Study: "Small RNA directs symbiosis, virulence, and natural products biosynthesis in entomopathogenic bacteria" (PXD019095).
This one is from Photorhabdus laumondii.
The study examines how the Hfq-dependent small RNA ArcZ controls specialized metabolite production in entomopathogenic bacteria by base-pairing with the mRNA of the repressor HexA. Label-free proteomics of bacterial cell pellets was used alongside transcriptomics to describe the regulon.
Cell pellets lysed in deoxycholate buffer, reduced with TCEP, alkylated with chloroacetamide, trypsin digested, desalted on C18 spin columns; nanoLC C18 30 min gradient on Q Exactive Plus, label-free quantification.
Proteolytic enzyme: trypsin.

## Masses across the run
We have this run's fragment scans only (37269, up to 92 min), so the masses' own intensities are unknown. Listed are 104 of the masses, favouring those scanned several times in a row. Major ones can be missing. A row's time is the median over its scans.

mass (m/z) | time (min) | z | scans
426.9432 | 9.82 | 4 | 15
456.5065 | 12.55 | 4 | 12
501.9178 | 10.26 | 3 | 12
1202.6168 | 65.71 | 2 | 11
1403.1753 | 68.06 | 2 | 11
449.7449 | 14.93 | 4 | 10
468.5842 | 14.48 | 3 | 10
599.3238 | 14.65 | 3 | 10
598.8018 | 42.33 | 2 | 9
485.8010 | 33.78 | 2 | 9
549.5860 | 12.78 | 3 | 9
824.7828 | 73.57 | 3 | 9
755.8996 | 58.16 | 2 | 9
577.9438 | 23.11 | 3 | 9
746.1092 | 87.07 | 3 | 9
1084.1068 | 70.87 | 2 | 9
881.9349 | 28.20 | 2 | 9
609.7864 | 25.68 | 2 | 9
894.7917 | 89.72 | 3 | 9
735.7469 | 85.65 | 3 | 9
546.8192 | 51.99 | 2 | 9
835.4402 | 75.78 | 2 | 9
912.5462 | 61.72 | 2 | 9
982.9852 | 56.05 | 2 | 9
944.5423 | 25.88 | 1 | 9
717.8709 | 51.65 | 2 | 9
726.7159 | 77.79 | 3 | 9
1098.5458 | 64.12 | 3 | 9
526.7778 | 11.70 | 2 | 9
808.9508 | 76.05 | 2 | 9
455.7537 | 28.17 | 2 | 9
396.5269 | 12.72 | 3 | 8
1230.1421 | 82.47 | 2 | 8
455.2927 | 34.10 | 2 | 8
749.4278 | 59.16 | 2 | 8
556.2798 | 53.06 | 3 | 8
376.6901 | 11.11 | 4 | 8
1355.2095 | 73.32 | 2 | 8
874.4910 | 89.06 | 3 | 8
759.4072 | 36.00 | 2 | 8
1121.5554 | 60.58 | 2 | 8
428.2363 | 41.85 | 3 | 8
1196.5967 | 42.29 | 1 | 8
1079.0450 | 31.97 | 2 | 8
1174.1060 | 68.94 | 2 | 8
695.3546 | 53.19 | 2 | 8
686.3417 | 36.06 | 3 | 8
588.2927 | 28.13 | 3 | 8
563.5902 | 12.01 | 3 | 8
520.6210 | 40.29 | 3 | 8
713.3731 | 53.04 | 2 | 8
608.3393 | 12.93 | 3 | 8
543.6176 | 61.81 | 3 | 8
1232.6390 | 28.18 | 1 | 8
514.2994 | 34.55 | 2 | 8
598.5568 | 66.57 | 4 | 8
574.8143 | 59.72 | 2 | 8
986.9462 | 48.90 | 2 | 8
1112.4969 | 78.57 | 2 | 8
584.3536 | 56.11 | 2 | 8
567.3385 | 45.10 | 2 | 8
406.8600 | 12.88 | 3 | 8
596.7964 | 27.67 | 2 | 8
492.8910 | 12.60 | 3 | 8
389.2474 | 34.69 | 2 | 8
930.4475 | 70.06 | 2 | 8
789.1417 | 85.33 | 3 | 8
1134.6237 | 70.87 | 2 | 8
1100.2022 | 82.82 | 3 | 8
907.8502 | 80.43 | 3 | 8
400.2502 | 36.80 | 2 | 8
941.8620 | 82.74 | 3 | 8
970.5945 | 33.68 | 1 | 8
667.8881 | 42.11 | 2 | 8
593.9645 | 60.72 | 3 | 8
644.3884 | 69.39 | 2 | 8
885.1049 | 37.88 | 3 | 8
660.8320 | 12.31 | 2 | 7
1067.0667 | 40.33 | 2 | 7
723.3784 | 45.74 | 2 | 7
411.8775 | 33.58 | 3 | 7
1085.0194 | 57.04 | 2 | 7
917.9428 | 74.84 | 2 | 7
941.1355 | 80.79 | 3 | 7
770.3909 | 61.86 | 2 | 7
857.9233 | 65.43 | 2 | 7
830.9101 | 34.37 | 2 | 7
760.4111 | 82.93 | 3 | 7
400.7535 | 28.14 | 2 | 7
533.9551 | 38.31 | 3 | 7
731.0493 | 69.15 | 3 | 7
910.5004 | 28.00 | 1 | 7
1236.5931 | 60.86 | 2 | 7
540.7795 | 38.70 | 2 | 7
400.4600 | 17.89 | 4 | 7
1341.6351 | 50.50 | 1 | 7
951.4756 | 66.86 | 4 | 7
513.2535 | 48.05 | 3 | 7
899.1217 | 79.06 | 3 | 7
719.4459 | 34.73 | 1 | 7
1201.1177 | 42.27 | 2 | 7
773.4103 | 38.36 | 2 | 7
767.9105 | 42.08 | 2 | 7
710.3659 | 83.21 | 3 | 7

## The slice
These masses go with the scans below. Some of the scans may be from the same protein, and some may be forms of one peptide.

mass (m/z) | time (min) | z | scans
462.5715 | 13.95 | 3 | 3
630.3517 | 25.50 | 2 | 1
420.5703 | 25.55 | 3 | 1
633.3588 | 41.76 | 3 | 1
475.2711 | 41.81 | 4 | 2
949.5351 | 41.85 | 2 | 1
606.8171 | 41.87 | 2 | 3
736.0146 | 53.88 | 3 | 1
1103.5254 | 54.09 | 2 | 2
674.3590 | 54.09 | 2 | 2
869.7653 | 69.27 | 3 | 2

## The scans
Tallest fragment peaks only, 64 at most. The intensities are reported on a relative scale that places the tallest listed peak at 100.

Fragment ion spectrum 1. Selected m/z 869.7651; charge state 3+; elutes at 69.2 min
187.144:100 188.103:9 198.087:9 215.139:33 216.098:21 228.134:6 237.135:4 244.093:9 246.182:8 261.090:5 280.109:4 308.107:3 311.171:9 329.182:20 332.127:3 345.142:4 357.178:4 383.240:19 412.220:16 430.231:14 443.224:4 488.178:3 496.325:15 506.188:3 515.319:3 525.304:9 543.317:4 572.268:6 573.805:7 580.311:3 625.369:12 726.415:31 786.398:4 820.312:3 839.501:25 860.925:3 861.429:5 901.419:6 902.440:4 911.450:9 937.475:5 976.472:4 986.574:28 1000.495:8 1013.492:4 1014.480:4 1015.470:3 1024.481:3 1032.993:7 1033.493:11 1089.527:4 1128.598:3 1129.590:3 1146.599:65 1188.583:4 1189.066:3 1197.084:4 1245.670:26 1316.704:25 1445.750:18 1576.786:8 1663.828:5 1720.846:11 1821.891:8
Labelled peaks: 187.144 = a2, 188.103 = internal NT-CO, 198.087 = internal NT-H2O, 215.139 = b2, 216.098 = internal NT, 228.134 = internal IN, 237.135 = internal HV, 244.093 = internal NE, 246.182 = y2, 261.090 = internal ME, 280.109 = internal C[Carbamidomethyl]F-CO, 308.107 = internal C[Carbamidomethyl]F, 311.171 = b3-H2O, 329.182 = b3, 332.127 = internal MEA, 345.142 = internal NET, 357.178 = internal LNE, 383.240 = y3, 412.220 = b4-H2O, 430.231 = b4, 443.224 = internal NTLN, 496.325 = y4, 515.319 = a5, 525.304 = b5-H2O, 543.317 = b5, 573.805 = y9 2+, 625.369 = y5, 726.415 = y6, 786.398 = b7, 839.501 = y7, 860.925 = y15 2+, 861.429 = y15 2+ isotope, 902.440 = y16-H2O 2+, 911.450 = y16 2+, 986.574 = y8, 1013.492 = b10-H2O, 1014.480 = b10-NH3, 1015.470 = b10-NH3 isotope, 1024.481 = y18-NH3 2+, 1032.993 = y18 2+, 1033.493 = y18 2+ isotope, 1089.527 = y19 2+, 1128.598 = y9-H2O, 1129.590 = y9-H2O isotope, 1146.599 = y9, 1197.084 = y21 2+, 1245.670 = y10, 1316.704 = y11, 1445.750 = y12, 1576.786 = y13, 1663.828 = y14, 1720.846 = y15, 1821.891 = y16
Plausible peptides:
#1 TINTLNETGSMEAVC[Carbamidomethyl]FLTELHVK | 99%

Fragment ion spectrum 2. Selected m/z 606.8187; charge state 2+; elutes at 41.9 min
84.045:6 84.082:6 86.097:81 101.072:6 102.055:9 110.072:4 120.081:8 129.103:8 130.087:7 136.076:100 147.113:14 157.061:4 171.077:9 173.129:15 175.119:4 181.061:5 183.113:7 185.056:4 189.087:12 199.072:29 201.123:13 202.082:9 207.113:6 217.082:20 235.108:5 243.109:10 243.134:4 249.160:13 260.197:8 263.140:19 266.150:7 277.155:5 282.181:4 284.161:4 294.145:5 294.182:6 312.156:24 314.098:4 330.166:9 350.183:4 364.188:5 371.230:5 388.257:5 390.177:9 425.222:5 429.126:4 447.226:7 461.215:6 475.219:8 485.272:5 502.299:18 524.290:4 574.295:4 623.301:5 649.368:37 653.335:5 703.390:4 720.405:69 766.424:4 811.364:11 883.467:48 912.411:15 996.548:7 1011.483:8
Labelled peaks: 84.045 = imm(E-H2O), 84.082 = imm(K-NH3), 86.097 = imm(L/I), 101.072 = imm(Q), 102.055 = a1, 120.081 = imm(F), 129.103 = y1-H2O, 130.087 = y1-NH3, 136.076 = imm(Y), 147.113 = y1, 173.129 = internal SL-CO, 183.113 = internal SL-H2O, 189.087 = a2, 199.072 = b2-H2O, 201.123 = internal SL, 207.113 = internal YA-CO, 217.082 = b2, 235.108 = internal YA, 243.109 = internal NQ, 249.160 = internal LY-CO, 260.197 = y2, 277.155 = internal LY, 312.156 = b3-H2O, 330.166 = b3, 364.188 = internal SLY, 371.230 = y3-NH3, 388.257 = y3, 390.177 = internal FNQ, 461.215 = internal AFNQ, 475.219 = b4-H2O, 485.272 = y4-NH3, 502.299 = y4, 649.368 = y5, 720.405 = y6, 883.467 = y7, 996.548 = y8
Plausible peptides:
#1 ESLYAFNQLK | 99%

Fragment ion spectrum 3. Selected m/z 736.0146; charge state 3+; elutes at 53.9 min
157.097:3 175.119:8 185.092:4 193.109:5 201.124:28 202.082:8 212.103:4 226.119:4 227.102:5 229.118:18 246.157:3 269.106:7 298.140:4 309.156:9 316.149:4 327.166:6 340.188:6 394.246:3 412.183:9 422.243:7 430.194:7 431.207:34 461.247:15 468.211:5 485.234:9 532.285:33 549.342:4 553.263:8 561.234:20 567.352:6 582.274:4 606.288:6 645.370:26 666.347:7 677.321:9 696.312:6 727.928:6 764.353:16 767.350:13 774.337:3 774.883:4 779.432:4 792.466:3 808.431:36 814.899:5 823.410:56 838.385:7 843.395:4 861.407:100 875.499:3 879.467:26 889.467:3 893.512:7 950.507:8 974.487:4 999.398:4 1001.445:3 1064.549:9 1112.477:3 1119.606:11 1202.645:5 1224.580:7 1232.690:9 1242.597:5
Labelled peaks: 175.119 = y1, 201.124 = a2, 202.082 = internal SN, 212.103 = internal PN, 229.118 = b2, 246.157 = y2, 298.140 = b3-H2O, 309.156 = internal PPN, 316.149 = b3, 412.183 = b4-H2O, 422.243 = internal PPNI, 430.194 = b4, 461.247 = y4, 532.285 = y5, 561.234 = b5, 582.274 = internal PPNIC[Carbamidomethyl], 645.370 = y6, 696.312 = internal PPNIC[Carbamidomethyl]N, 774.883 = y14 2+, 808.431 = y7, 814.899 = y15-NH3 2+, 823.410 = y15 2+, 879.467 = y8, 950.507 = y9, 1064.549 = y10, 1224.580 = y11
Plausible peptides:
#1 DLSNMPPNIC[Carbamidomethyl]NAAYLASQAR | 90%
Looks chimeric with: VTVGPLPQTPELIPSASEQSR (3+), giving 567.352 = b6, 606.288 = y5, 677.321 = y6, 764.353 = y7, 792.466 = b8, 861.407 = y8, 893.512 = b9, 974.487 = y9, 1119.606 = b11, 1232.690 = b12

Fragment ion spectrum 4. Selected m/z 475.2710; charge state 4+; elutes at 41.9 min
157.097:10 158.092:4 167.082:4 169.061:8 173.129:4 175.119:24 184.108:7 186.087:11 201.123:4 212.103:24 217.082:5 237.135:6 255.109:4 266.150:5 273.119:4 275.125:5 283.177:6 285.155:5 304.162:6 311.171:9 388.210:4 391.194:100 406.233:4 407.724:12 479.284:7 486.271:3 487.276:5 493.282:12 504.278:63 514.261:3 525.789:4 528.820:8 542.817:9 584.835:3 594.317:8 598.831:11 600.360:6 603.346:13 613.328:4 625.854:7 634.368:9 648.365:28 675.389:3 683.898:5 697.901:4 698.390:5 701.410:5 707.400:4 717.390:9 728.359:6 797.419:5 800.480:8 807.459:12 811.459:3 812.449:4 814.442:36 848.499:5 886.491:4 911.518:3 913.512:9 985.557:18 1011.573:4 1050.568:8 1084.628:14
Labelled peaks: 157.097 = b2, 158.092 = y1-NH3, 173.129 = internal SL-CO, 175.119 = y1, 184.108 = internal PN-CO, 186.087 = internal GQ, 201.123 = internal SL, 212.103 = internal PN, 217.082 = internal SE, 237.135 = internal HV, 255.109 = internal GQS-H2O, 273.119 = internal GQS, 275.125 = internal HH, 285.155 = b3, 304.162 = y2, 311.171 = internal VPN, 388.210 = internal LHH, 391.194 = y3, 407.724 = y7 2+, 486.271 = y4-H2O, 487.276 = internal LHHV, 493.282 = b9 2+, 504.278 = y4, 525.789 = y9 2+, 542.817 = b10 2+, 594.317 = y10 2+, 603.346 = y5, 648.365 = b12 2+, 697.901 = b13 2+, 698.390 = y12-H2O 2+, 707.400 = y12 2+, 717.390 = y6, 797.419 = y7-NH3, 807.459 = y14 2+, 814.442 = y7, 848.499 = b8, 913.512 = y8, 985.557 = b9, 1050.568 = y9, 1084.628 = b10
Plausible peptides:
#1 VGQSLLLHHVPNVLSER | 99%

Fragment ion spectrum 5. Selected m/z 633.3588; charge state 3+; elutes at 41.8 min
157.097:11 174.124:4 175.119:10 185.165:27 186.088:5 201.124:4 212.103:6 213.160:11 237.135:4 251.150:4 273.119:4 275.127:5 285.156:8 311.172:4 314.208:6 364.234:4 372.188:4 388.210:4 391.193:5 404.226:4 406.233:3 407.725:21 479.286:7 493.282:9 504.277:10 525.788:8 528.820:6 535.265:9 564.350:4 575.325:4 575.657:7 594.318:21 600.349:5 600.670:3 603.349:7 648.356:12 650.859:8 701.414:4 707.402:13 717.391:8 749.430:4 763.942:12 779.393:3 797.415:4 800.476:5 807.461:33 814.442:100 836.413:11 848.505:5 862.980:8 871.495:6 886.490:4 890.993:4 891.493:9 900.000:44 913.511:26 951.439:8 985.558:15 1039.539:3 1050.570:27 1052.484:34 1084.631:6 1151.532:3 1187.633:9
Same neutral mass as scan 4, in a different charge state and at about the same time. The peaks in common include scan 4's y7, y7 2+, y8, y9, y9 2+, y10 2+, y12 2+ and y14 2+.
Labelled peaks: 157.097 = b2, 175.119 = y1, 186.088 = internal GQ, 201.124 = internal SL, 212.103 = internal PN, 237.135 = internal HV, 251.150 = internal LH, 273.119 = internal GQS, 275.127 = internal HH, 285.156 = b3, 311.172 = internal VPN, 364.234 = internal LLH, 372.188 = b4, 388.210 = internal LHH, 391.193 = y3, 407.725 = y7 2+, 493.282 = b9 2+, 504.277 = y4, 525.788 = y9 2+, 594.318 = y10 2+, 603.349 = y5, 650.859 = y11 2+, 707.402 = y12 2+, 717.391 = y6, 763.942 = y13 2+, 797.415 = y7-NH3, 807.461 = y14 2+, 814.442 = y7, 848.505 = b8, 862.980 = y15-NH3 2+, 871.495 = y15 2+, 890.993 = y16-H2O 2+, 891.493 = y16-NH3 2+, 900.000 = y16 2+, 913.511 = y8, 985.558 = b9, 1050.570 = y9, 1084.631 = b10, 1187.633 = y10
Plausible peptides:
#1 VGQSLLLHHVPNVLSER | 99%
Looks chimeric with: LVTDGMLMAASR (2+), giving 213.160 = b2, 314.208 = b3, 404.226 = y4, 535.265 = y5, 648.356 = y6, 779.393 = y7, 836.413 = y8, 951.439 = y9, 1052.484 = y10

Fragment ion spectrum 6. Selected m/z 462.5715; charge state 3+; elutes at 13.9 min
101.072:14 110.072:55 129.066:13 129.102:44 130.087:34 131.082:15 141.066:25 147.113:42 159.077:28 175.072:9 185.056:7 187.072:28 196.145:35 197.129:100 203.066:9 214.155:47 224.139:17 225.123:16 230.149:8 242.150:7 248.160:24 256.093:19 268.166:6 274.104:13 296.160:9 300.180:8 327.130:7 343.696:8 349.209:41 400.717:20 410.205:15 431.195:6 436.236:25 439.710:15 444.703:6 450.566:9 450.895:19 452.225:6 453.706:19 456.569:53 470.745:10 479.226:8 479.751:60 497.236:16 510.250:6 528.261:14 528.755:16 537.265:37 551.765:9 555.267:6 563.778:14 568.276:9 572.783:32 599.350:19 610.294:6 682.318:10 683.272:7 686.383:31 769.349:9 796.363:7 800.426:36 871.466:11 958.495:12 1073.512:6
Labelled peaks: 101.072 = a1, 110.072 = imm(H), 129.102 = y1-H2O, 130.087 = y1-NH3, 131.082 = internal SA-CO, 141.066 = internal SA-H2O, 147.113 = y1, 159.077 = internal SA, 175.072 = internal DS-CO, 185.056 = internal DS-H2O, 187.072 = internal AD, 203.066 = internal DS, 214.155 = a2, 224.139 = b2-H2O, 225.123 = b2-NH3, 230.149 = y2-H2O, 242.150 = b2, 248.160 = y2, 256.093 = internal ADS-H2O, 274.104 = internal ADS, 296.160 = b3-NH3, 300.180 = y5 2+, 343.696 = y6 2+, 349.209 = y3, 400.717 = y7 2+, 410.205 = b4-H2O, 436.236 = y8 2+, 452.225 = internal NSHI, 453.706 = b9-H2O 2+, 456.569 = precursor-H2O 3+, 470.745 = y9-H2O 2+, 479.751 = y9 2+, 497.236 = b5-H2O, 510.250 = b10-H2O 2+, 528.261 = y10-H2O 2+, 528.755 = y10-NH3 2+, 537.265 = y10 2+, 563.778 = y11-H2O 2+, 568.276 = b6-H2O, 572.783 = y11 2+, 599.350 = y5, 682.318 = b7-H2O, 686.383 = y6, 769.349 = b8-H2O, 800.426 = y7, 871.466 = y8, 958.495 = y9
Plausible peptides:
#1 QLADSANSHITTK | 99%

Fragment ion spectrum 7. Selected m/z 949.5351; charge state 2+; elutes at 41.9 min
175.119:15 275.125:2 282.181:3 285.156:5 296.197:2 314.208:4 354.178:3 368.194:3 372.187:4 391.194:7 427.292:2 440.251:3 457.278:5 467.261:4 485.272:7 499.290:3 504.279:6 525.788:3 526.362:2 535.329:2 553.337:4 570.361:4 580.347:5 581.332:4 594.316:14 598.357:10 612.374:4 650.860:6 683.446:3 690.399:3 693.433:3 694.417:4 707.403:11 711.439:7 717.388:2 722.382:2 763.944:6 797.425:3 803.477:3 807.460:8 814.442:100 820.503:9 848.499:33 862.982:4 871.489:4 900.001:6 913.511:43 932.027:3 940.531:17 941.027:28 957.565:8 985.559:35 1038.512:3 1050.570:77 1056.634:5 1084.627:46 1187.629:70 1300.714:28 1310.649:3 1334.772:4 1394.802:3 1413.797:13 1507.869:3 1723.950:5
The same neutral mass as scan 4, at another charge and at about the same time. The peaks in common include scan 4's y6, y7, y8, y9, y9 2+, y10 2+, y12 2+ and y14 2+.
Labelled peaks: 175.119 = y1, 275.125 = internal HH, 285.156 = b3, 296.197 = internal SLL-H2O, 314.208 = internal SLL, 354.178 = b4-H2O, 372.187 = b4, 391.194 = y3, 427.292 = internal SLLL, 457.278 = a5, 467.261 = b5-H2O, 485.272 = b5, 504.279 = y4, 525.788 = y9 2+, 570.361 = a6, 580.347 = b6-H2O, 581.332 = b6-NH3, 594.316 = y10 2+, 598.357 = b6, 650.860 = y11 2+, 683.446 = a7, 693.433 = b7-H2O, 694.417 = b7-NH3, 707.403 = y12 2+, 711.439 = b7, 717.388 = y6, 763.944 = y13 2+, 807.460 = y14 2+, 814.442 = y7, 820.503 = a8, 848.499 = b8, 862.982 = y15-NH3 2+, 871.489 = y15 2+, 900.001 = y16 2+, 913.511 = y8, 940.531 = precursor-H2O 2+, 941.027 = precursor-NH3 2+, 957.565 = a9, 985.559 = b9, 1050.570 = y9, 1056.634 = a10, 1084.627 = b10, 1187.629 = y10, 1300.714 = y11, 1394.802 = b13, 1413.797 = y12, 1507.869 = b14, 1723.950 = b16
Plausible peptides:
#1 VGQSLLLHHVPNVLSER | 99%

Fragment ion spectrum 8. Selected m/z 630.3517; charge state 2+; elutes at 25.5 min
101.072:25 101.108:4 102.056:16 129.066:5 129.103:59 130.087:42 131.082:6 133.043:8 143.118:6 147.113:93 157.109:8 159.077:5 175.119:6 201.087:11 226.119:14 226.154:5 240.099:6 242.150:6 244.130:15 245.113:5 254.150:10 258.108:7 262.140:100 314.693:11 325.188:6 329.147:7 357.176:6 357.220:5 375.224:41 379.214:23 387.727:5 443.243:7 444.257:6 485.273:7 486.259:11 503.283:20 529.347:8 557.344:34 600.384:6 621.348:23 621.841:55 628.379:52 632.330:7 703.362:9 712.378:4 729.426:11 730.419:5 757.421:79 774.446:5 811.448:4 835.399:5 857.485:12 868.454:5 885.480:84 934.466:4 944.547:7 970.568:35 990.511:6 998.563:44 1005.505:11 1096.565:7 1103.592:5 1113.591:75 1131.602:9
Labelled peaks: 101.072 = imm(Q), 101.108 = imm(K), 102.056 = imm(E), 129.103 = y1-H2O, 130.087 = y1-NH3, 147.113 = y1, 201.087 = internal AE, 240.099 = internal EQ-H2O, 242.150 = internal QL, 244.130 = y2-H2O, 245.113 = y2-NH3, 258.108 = internal EQ, 262.140 = y2, 314.693 = b6 2+, 329.147 = internal AEQ, 357.176 = internal QLD, 375.224 = y3, 379.214 = b7 2+, 443.243 = b8 2+, 444.257 = b4, 485.273 = y4-H2O, 486.259 = y4-NH3, 503.283 = y4, 529.347 = a5, 557.344 = b5, 600.384 = a6, 621.348 = precursor-H2O 2+, 621.841 = precursor-NH3 2+, 628.379 = b6, 632.330 = y5, 703.362 = y6, 729.426 = a7, 730.419 = a7 isotope, 757.421 = b7, 857.485 = a8, 868.454 = b8-NH3, 885.480 = b8, 970.568 = a9, 990.511 = y9, 998.563 = b9, 1096.565 = b10-NH3, 1103.592 = y10, 1113.591 = b10
Plausible peptides:
#1 RLSSIAEQLDK | 99%

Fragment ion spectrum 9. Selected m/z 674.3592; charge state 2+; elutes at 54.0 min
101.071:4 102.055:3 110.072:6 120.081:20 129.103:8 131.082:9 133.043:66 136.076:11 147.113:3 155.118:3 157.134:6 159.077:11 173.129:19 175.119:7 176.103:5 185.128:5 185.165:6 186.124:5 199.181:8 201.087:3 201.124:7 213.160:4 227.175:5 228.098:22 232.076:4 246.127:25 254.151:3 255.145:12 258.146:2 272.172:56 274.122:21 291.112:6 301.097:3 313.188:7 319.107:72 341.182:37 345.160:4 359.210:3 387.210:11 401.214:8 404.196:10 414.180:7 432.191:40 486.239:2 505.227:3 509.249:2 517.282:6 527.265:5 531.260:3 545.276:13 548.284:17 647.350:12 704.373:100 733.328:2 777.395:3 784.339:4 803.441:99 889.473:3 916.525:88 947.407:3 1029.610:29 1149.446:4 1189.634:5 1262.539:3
Labelled peaks: 102.055 = imm(E), 120.081 = imm(F), 131.082 = a2, 133.043 = imm(C(cam)), 159.077 = b2, 175.119 = y1, 185.165 = internal IV-CO, 199.181 = internal II-CO, 213.160 = internal IV, 227.175 = internal II, 232.076 = internal AC[Carbamidomethyl], 246.127 = internal C[Carbamidomethyl]I-CO, 255.145 = y2-NH3, 272.172 = y2, 274.122 = internal C[Carbamidomethyl]I, 291.112 = a3, 301.097 = b3-H2O, 319.107 = b3, 345.160 = internal AC[Carbamidomethyl]I, 387.210 = internal C[Carbamidomethyl]II, 401.214 = y3, 404.196 = a4, 414.180 = b4-H2O, 432.191 = b4, 517.282 = a5, 527.265 = b5-H2O, 531.260 = y4-NH3, 545.276 = b5, 548.284 = y4, 647.350 = y5, 704.373 = y6, 803.441 = y7, 916.525 = y8, 1029.610 = y9, 1189.634 = y10
Plausible peptides:
#1 SAC[Carbamidomethyl]IIVGVFEPR | 99%

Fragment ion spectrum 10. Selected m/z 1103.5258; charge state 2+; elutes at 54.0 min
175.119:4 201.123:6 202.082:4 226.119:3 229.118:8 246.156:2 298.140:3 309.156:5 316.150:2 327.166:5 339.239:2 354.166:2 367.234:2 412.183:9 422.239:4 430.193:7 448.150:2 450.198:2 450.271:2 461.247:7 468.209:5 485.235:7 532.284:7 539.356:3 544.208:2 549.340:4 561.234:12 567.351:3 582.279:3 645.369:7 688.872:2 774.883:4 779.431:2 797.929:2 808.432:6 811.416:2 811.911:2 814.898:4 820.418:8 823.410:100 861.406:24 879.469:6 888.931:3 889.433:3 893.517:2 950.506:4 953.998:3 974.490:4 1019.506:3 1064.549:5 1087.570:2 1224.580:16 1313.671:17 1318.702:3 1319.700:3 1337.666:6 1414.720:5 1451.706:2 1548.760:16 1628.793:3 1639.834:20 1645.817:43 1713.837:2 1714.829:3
Same neutral mass as scan 3, at another charge and at about the same time. The peaks in common include that scan's y6, y7, y8, y9, y10, y11, y14 2+ and y15 2+.
Labelled peaks: 175.119 = y1, 201.123 = a2, 202.082 = internal SN, 229.118 = b2, 246.156 = y2, 298.140 = b3-H2O, 309.156 = internal PPN, 316.150 = b3, 412.183 = b4-H2O, 422.239 = internal PPNI, 430.193 = b4, 461.247 = y4, 532.284 = y5, 544.208 = b5-NH3, 561.234 = b5, 582.279 = internal PPNIC[Carbamidomethyl], 645.369 = y6, 774.883 = y14 2+, 808.432 = y7, 814.898 = y15-NH3 2+, 823.410 = y15 2+, 879.469 = y8, 888.931 = y16 2+, 889.433 = y16 2+ isotope, 950.506 = y9, 1064.549 = y10, 1224.580 = y11, 1337.666 = y12, 1451.706 = y13, 1548.760 = y14, 1628.793 = y15-NH3, 1645.817 = y15
Plausible peptides:
#1 DLSNMPPNIC[Carbamidomethyl]NAAYLASQAR | 99%
Looks chimeric with: VTVGPLPQTPELIPSASEQSR (2+), giving 567.351 = b6, 861.406 = y8, 893.517 = b9, 974.490 = y9, 1087.570 = y10, 1313.671 = y12, 1414.720 = y13, 1639.834 = y15

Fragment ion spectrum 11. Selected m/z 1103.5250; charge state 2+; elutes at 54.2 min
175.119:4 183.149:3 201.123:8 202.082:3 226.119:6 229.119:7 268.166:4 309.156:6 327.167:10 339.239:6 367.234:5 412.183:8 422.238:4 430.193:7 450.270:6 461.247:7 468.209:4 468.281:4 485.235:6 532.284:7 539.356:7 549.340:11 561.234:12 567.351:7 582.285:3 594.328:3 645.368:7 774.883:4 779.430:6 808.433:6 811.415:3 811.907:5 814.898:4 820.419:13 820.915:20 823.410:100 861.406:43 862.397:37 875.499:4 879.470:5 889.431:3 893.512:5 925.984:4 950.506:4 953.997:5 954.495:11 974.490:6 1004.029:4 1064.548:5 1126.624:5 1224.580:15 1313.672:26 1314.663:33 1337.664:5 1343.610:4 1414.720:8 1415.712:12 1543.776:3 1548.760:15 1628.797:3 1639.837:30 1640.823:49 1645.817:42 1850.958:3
The same precursor as scan 10 and at about the same time. Recurring here: scan 10's y9, y10, y11, y12, y14, y14 2+, y15 and y15 2+.
Labelled peaks: 175.119 = y1, 201.123 = a2, 229.119 = b2, 309.156 = internal PPN, 412.183 = b4-H2O, 422.238 = internal PPNI, 430.193 = b4, 461.247 = y4, 532.284 = y5, 561.234 = b5, 645.368 = y6, 774.883 = y14 2+, 808.433 = y7, 814.898 = y15-NH3 2+, 823.410 = y15 2+, 879.470 = y8, 950.506 = y9, 1064.548 = y10, 1224.580 = y11, 1337.664 = y12, 1548.760 = y14, 1628.797 = y15-NH3, 1645.817 = y15
Plausible peptides:
#1 DLSNMPPNIC[Carbamidomethyl]NAAYLASQAR | 99%
Looks chimeric with: VTVGPLPQTPELIPSASEQSR (2+), giving 567.351 = b6, 861.406 = y8, 893.512 = b9, 974.490 = y9, 1313.672 = y12, 1414.720 = y13, 1639.837 = y15

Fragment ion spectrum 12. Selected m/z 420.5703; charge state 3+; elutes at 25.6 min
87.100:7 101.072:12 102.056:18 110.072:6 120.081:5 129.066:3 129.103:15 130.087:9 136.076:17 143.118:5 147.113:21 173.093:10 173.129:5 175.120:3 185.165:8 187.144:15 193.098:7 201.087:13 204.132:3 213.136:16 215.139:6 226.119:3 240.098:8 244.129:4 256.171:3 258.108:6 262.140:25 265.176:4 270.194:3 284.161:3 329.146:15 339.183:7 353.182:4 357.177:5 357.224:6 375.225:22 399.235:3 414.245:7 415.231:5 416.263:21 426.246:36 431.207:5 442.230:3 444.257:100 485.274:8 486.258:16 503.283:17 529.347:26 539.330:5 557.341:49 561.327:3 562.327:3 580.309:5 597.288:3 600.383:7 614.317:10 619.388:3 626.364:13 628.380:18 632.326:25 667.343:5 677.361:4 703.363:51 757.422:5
Same neutral mass as scan 8, in a different charge state and at about the same time. The peaks in common include that scan's b6, b7, y1, y2, y3, y4, y5 and y6.
Labelled peaks: 101.072 = imm(Q), 102.056 = imm(E), 129.103 = y1-H2O, 130.087 = y1-NH3, 147.113 = y1, 173.093 = internal AE-CO, 201.087 = internal AE, 240.098 = internal EQ-H2O, 244.129 = y2-H2O, 258.108 = internal EQ, 262.140 = y2, 270.194 = b2, 329.146 = internal AEQ, 357.177 = internal QLD, 357.224 = b3, 375.225 = y3, 416.263 = a4, 426.246 = b4-H2O, 442.230 = internal IAEQ, 444.257 = b4, 485.274 = y4-H2O, 486.258 = y4-NH3, 503.283 = y4, 529.347 = a5, 539.330 = b5-H2O, 557.341 = b5, 600.383 = a6, 614.317 = y5-H2O, 628.380 = b6, 632.326 = y5, 703.363 = y6, 757.422 = b7
Plausible peptides:
#1 RLSSIAEQLDK | 99%

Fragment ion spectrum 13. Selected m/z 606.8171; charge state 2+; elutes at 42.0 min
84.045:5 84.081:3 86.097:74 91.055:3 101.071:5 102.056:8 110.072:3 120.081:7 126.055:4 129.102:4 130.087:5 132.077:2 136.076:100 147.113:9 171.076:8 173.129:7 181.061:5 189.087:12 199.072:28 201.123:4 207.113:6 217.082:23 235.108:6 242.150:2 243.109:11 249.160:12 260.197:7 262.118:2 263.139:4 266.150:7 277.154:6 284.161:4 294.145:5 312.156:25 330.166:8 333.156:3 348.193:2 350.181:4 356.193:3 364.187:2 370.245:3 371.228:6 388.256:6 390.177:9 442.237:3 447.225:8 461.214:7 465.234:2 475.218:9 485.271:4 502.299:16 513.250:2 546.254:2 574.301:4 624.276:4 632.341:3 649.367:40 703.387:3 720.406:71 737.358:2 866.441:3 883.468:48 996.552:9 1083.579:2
The same precursor as scan 2 and at about the same time. Recurring here: that scan's y1, y2, y3, y4, y5, y6, y7 and y8.
Labelled peaks: 84.045 = imm(E-H2O), 84.081 = imm(K-NH3), 86.097 = imm(L/I), 101.071 = imm(Q), 102.056 = a1, 120.081 = imm(F), 129.102 = y1-H2O, 130.087 = y1-NH3, 136.076 = imm(Y), 147.113 = y1, 173.129 = internal SL-CO, 189.087 = a2, 199.072 = b2-H2O, 201.123 = internal SL, 207.113 = internal YA-CO, 217.082 = b2, 235.108 = internal YA, 242.150 = internal QL, 243.109 = internal NQ, 249.160 = internal LY-CO, 260.197 = y2, 262.118 = internal FN, 277.154 = internal LY, 312.156 = b3-H2O, 330.166 = b3, 333.156 = internal AFN, 348.193 = internal LYA, 356.193 = internal NQL, 364.187 = internal SLY, 370.245 = y3-H2O, 371.228 = y3-NH3, 388.256 = y3, 390.177 = internal FNQ, 442.237 = y7 2+, 461.214 = internal AFNQ, 475.218 = b4-H2O, 485.271 = y4-NH3, 502.299 = y4, 546.254 = b5-H2O, 632.341 = y5-NH3, 649.367 = y5, 720.406 = y6, 866.441 = y7-NH3, 883.468 = y7, 996.552 = y8, 1083.579 = y9
Plausible peptides:
#1 ESLYAFNQLK | 99%

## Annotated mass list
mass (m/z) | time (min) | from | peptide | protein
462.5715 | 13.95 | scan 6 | QLADSANSHITTK | pepA
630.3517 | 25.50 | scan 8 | RLSSIAEQLDK | pepA
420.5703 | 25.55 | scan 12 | RLSSIAEQLDK | pepA
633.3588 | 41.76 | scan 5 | VGQSLLLHHVPNVLSER | pepA
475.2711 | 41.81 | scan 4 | VGQSLLLHHVPNVLSER | pepA
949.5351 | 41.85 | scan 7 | VGQSLLLHHVPNVLSER | pepA
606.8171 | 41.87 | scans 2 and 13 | ESLYAFNQLK | pepA
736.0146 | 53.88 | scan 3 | DLSNMPPNIC[Carbamidomethyl]NAAYLASQAR | pepA
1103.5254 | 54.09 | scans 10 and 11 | DLSNMPPNIC[Carbamidomethyl]NAAYLASQAR | pepA
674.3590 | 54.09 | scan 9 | SAC[Carbamidomethyl]IIVGVFEPR | pepA
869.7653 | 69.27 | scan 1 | TINTLNETGSMEAVC[Carbamidomethyl]FLTELHVK | pepA

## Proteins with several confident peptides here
- Scans 1, 2, 3, 4, 5, 6, 7, 8, 9, 10, 11, 12 and 13: 7 peptides of Probable cytosol aminopeptidase (pepA, Q7MZ27). These scans cover residues 15-37, 56-72, 96-118, 135-144 and 189-221 of its 506 residues.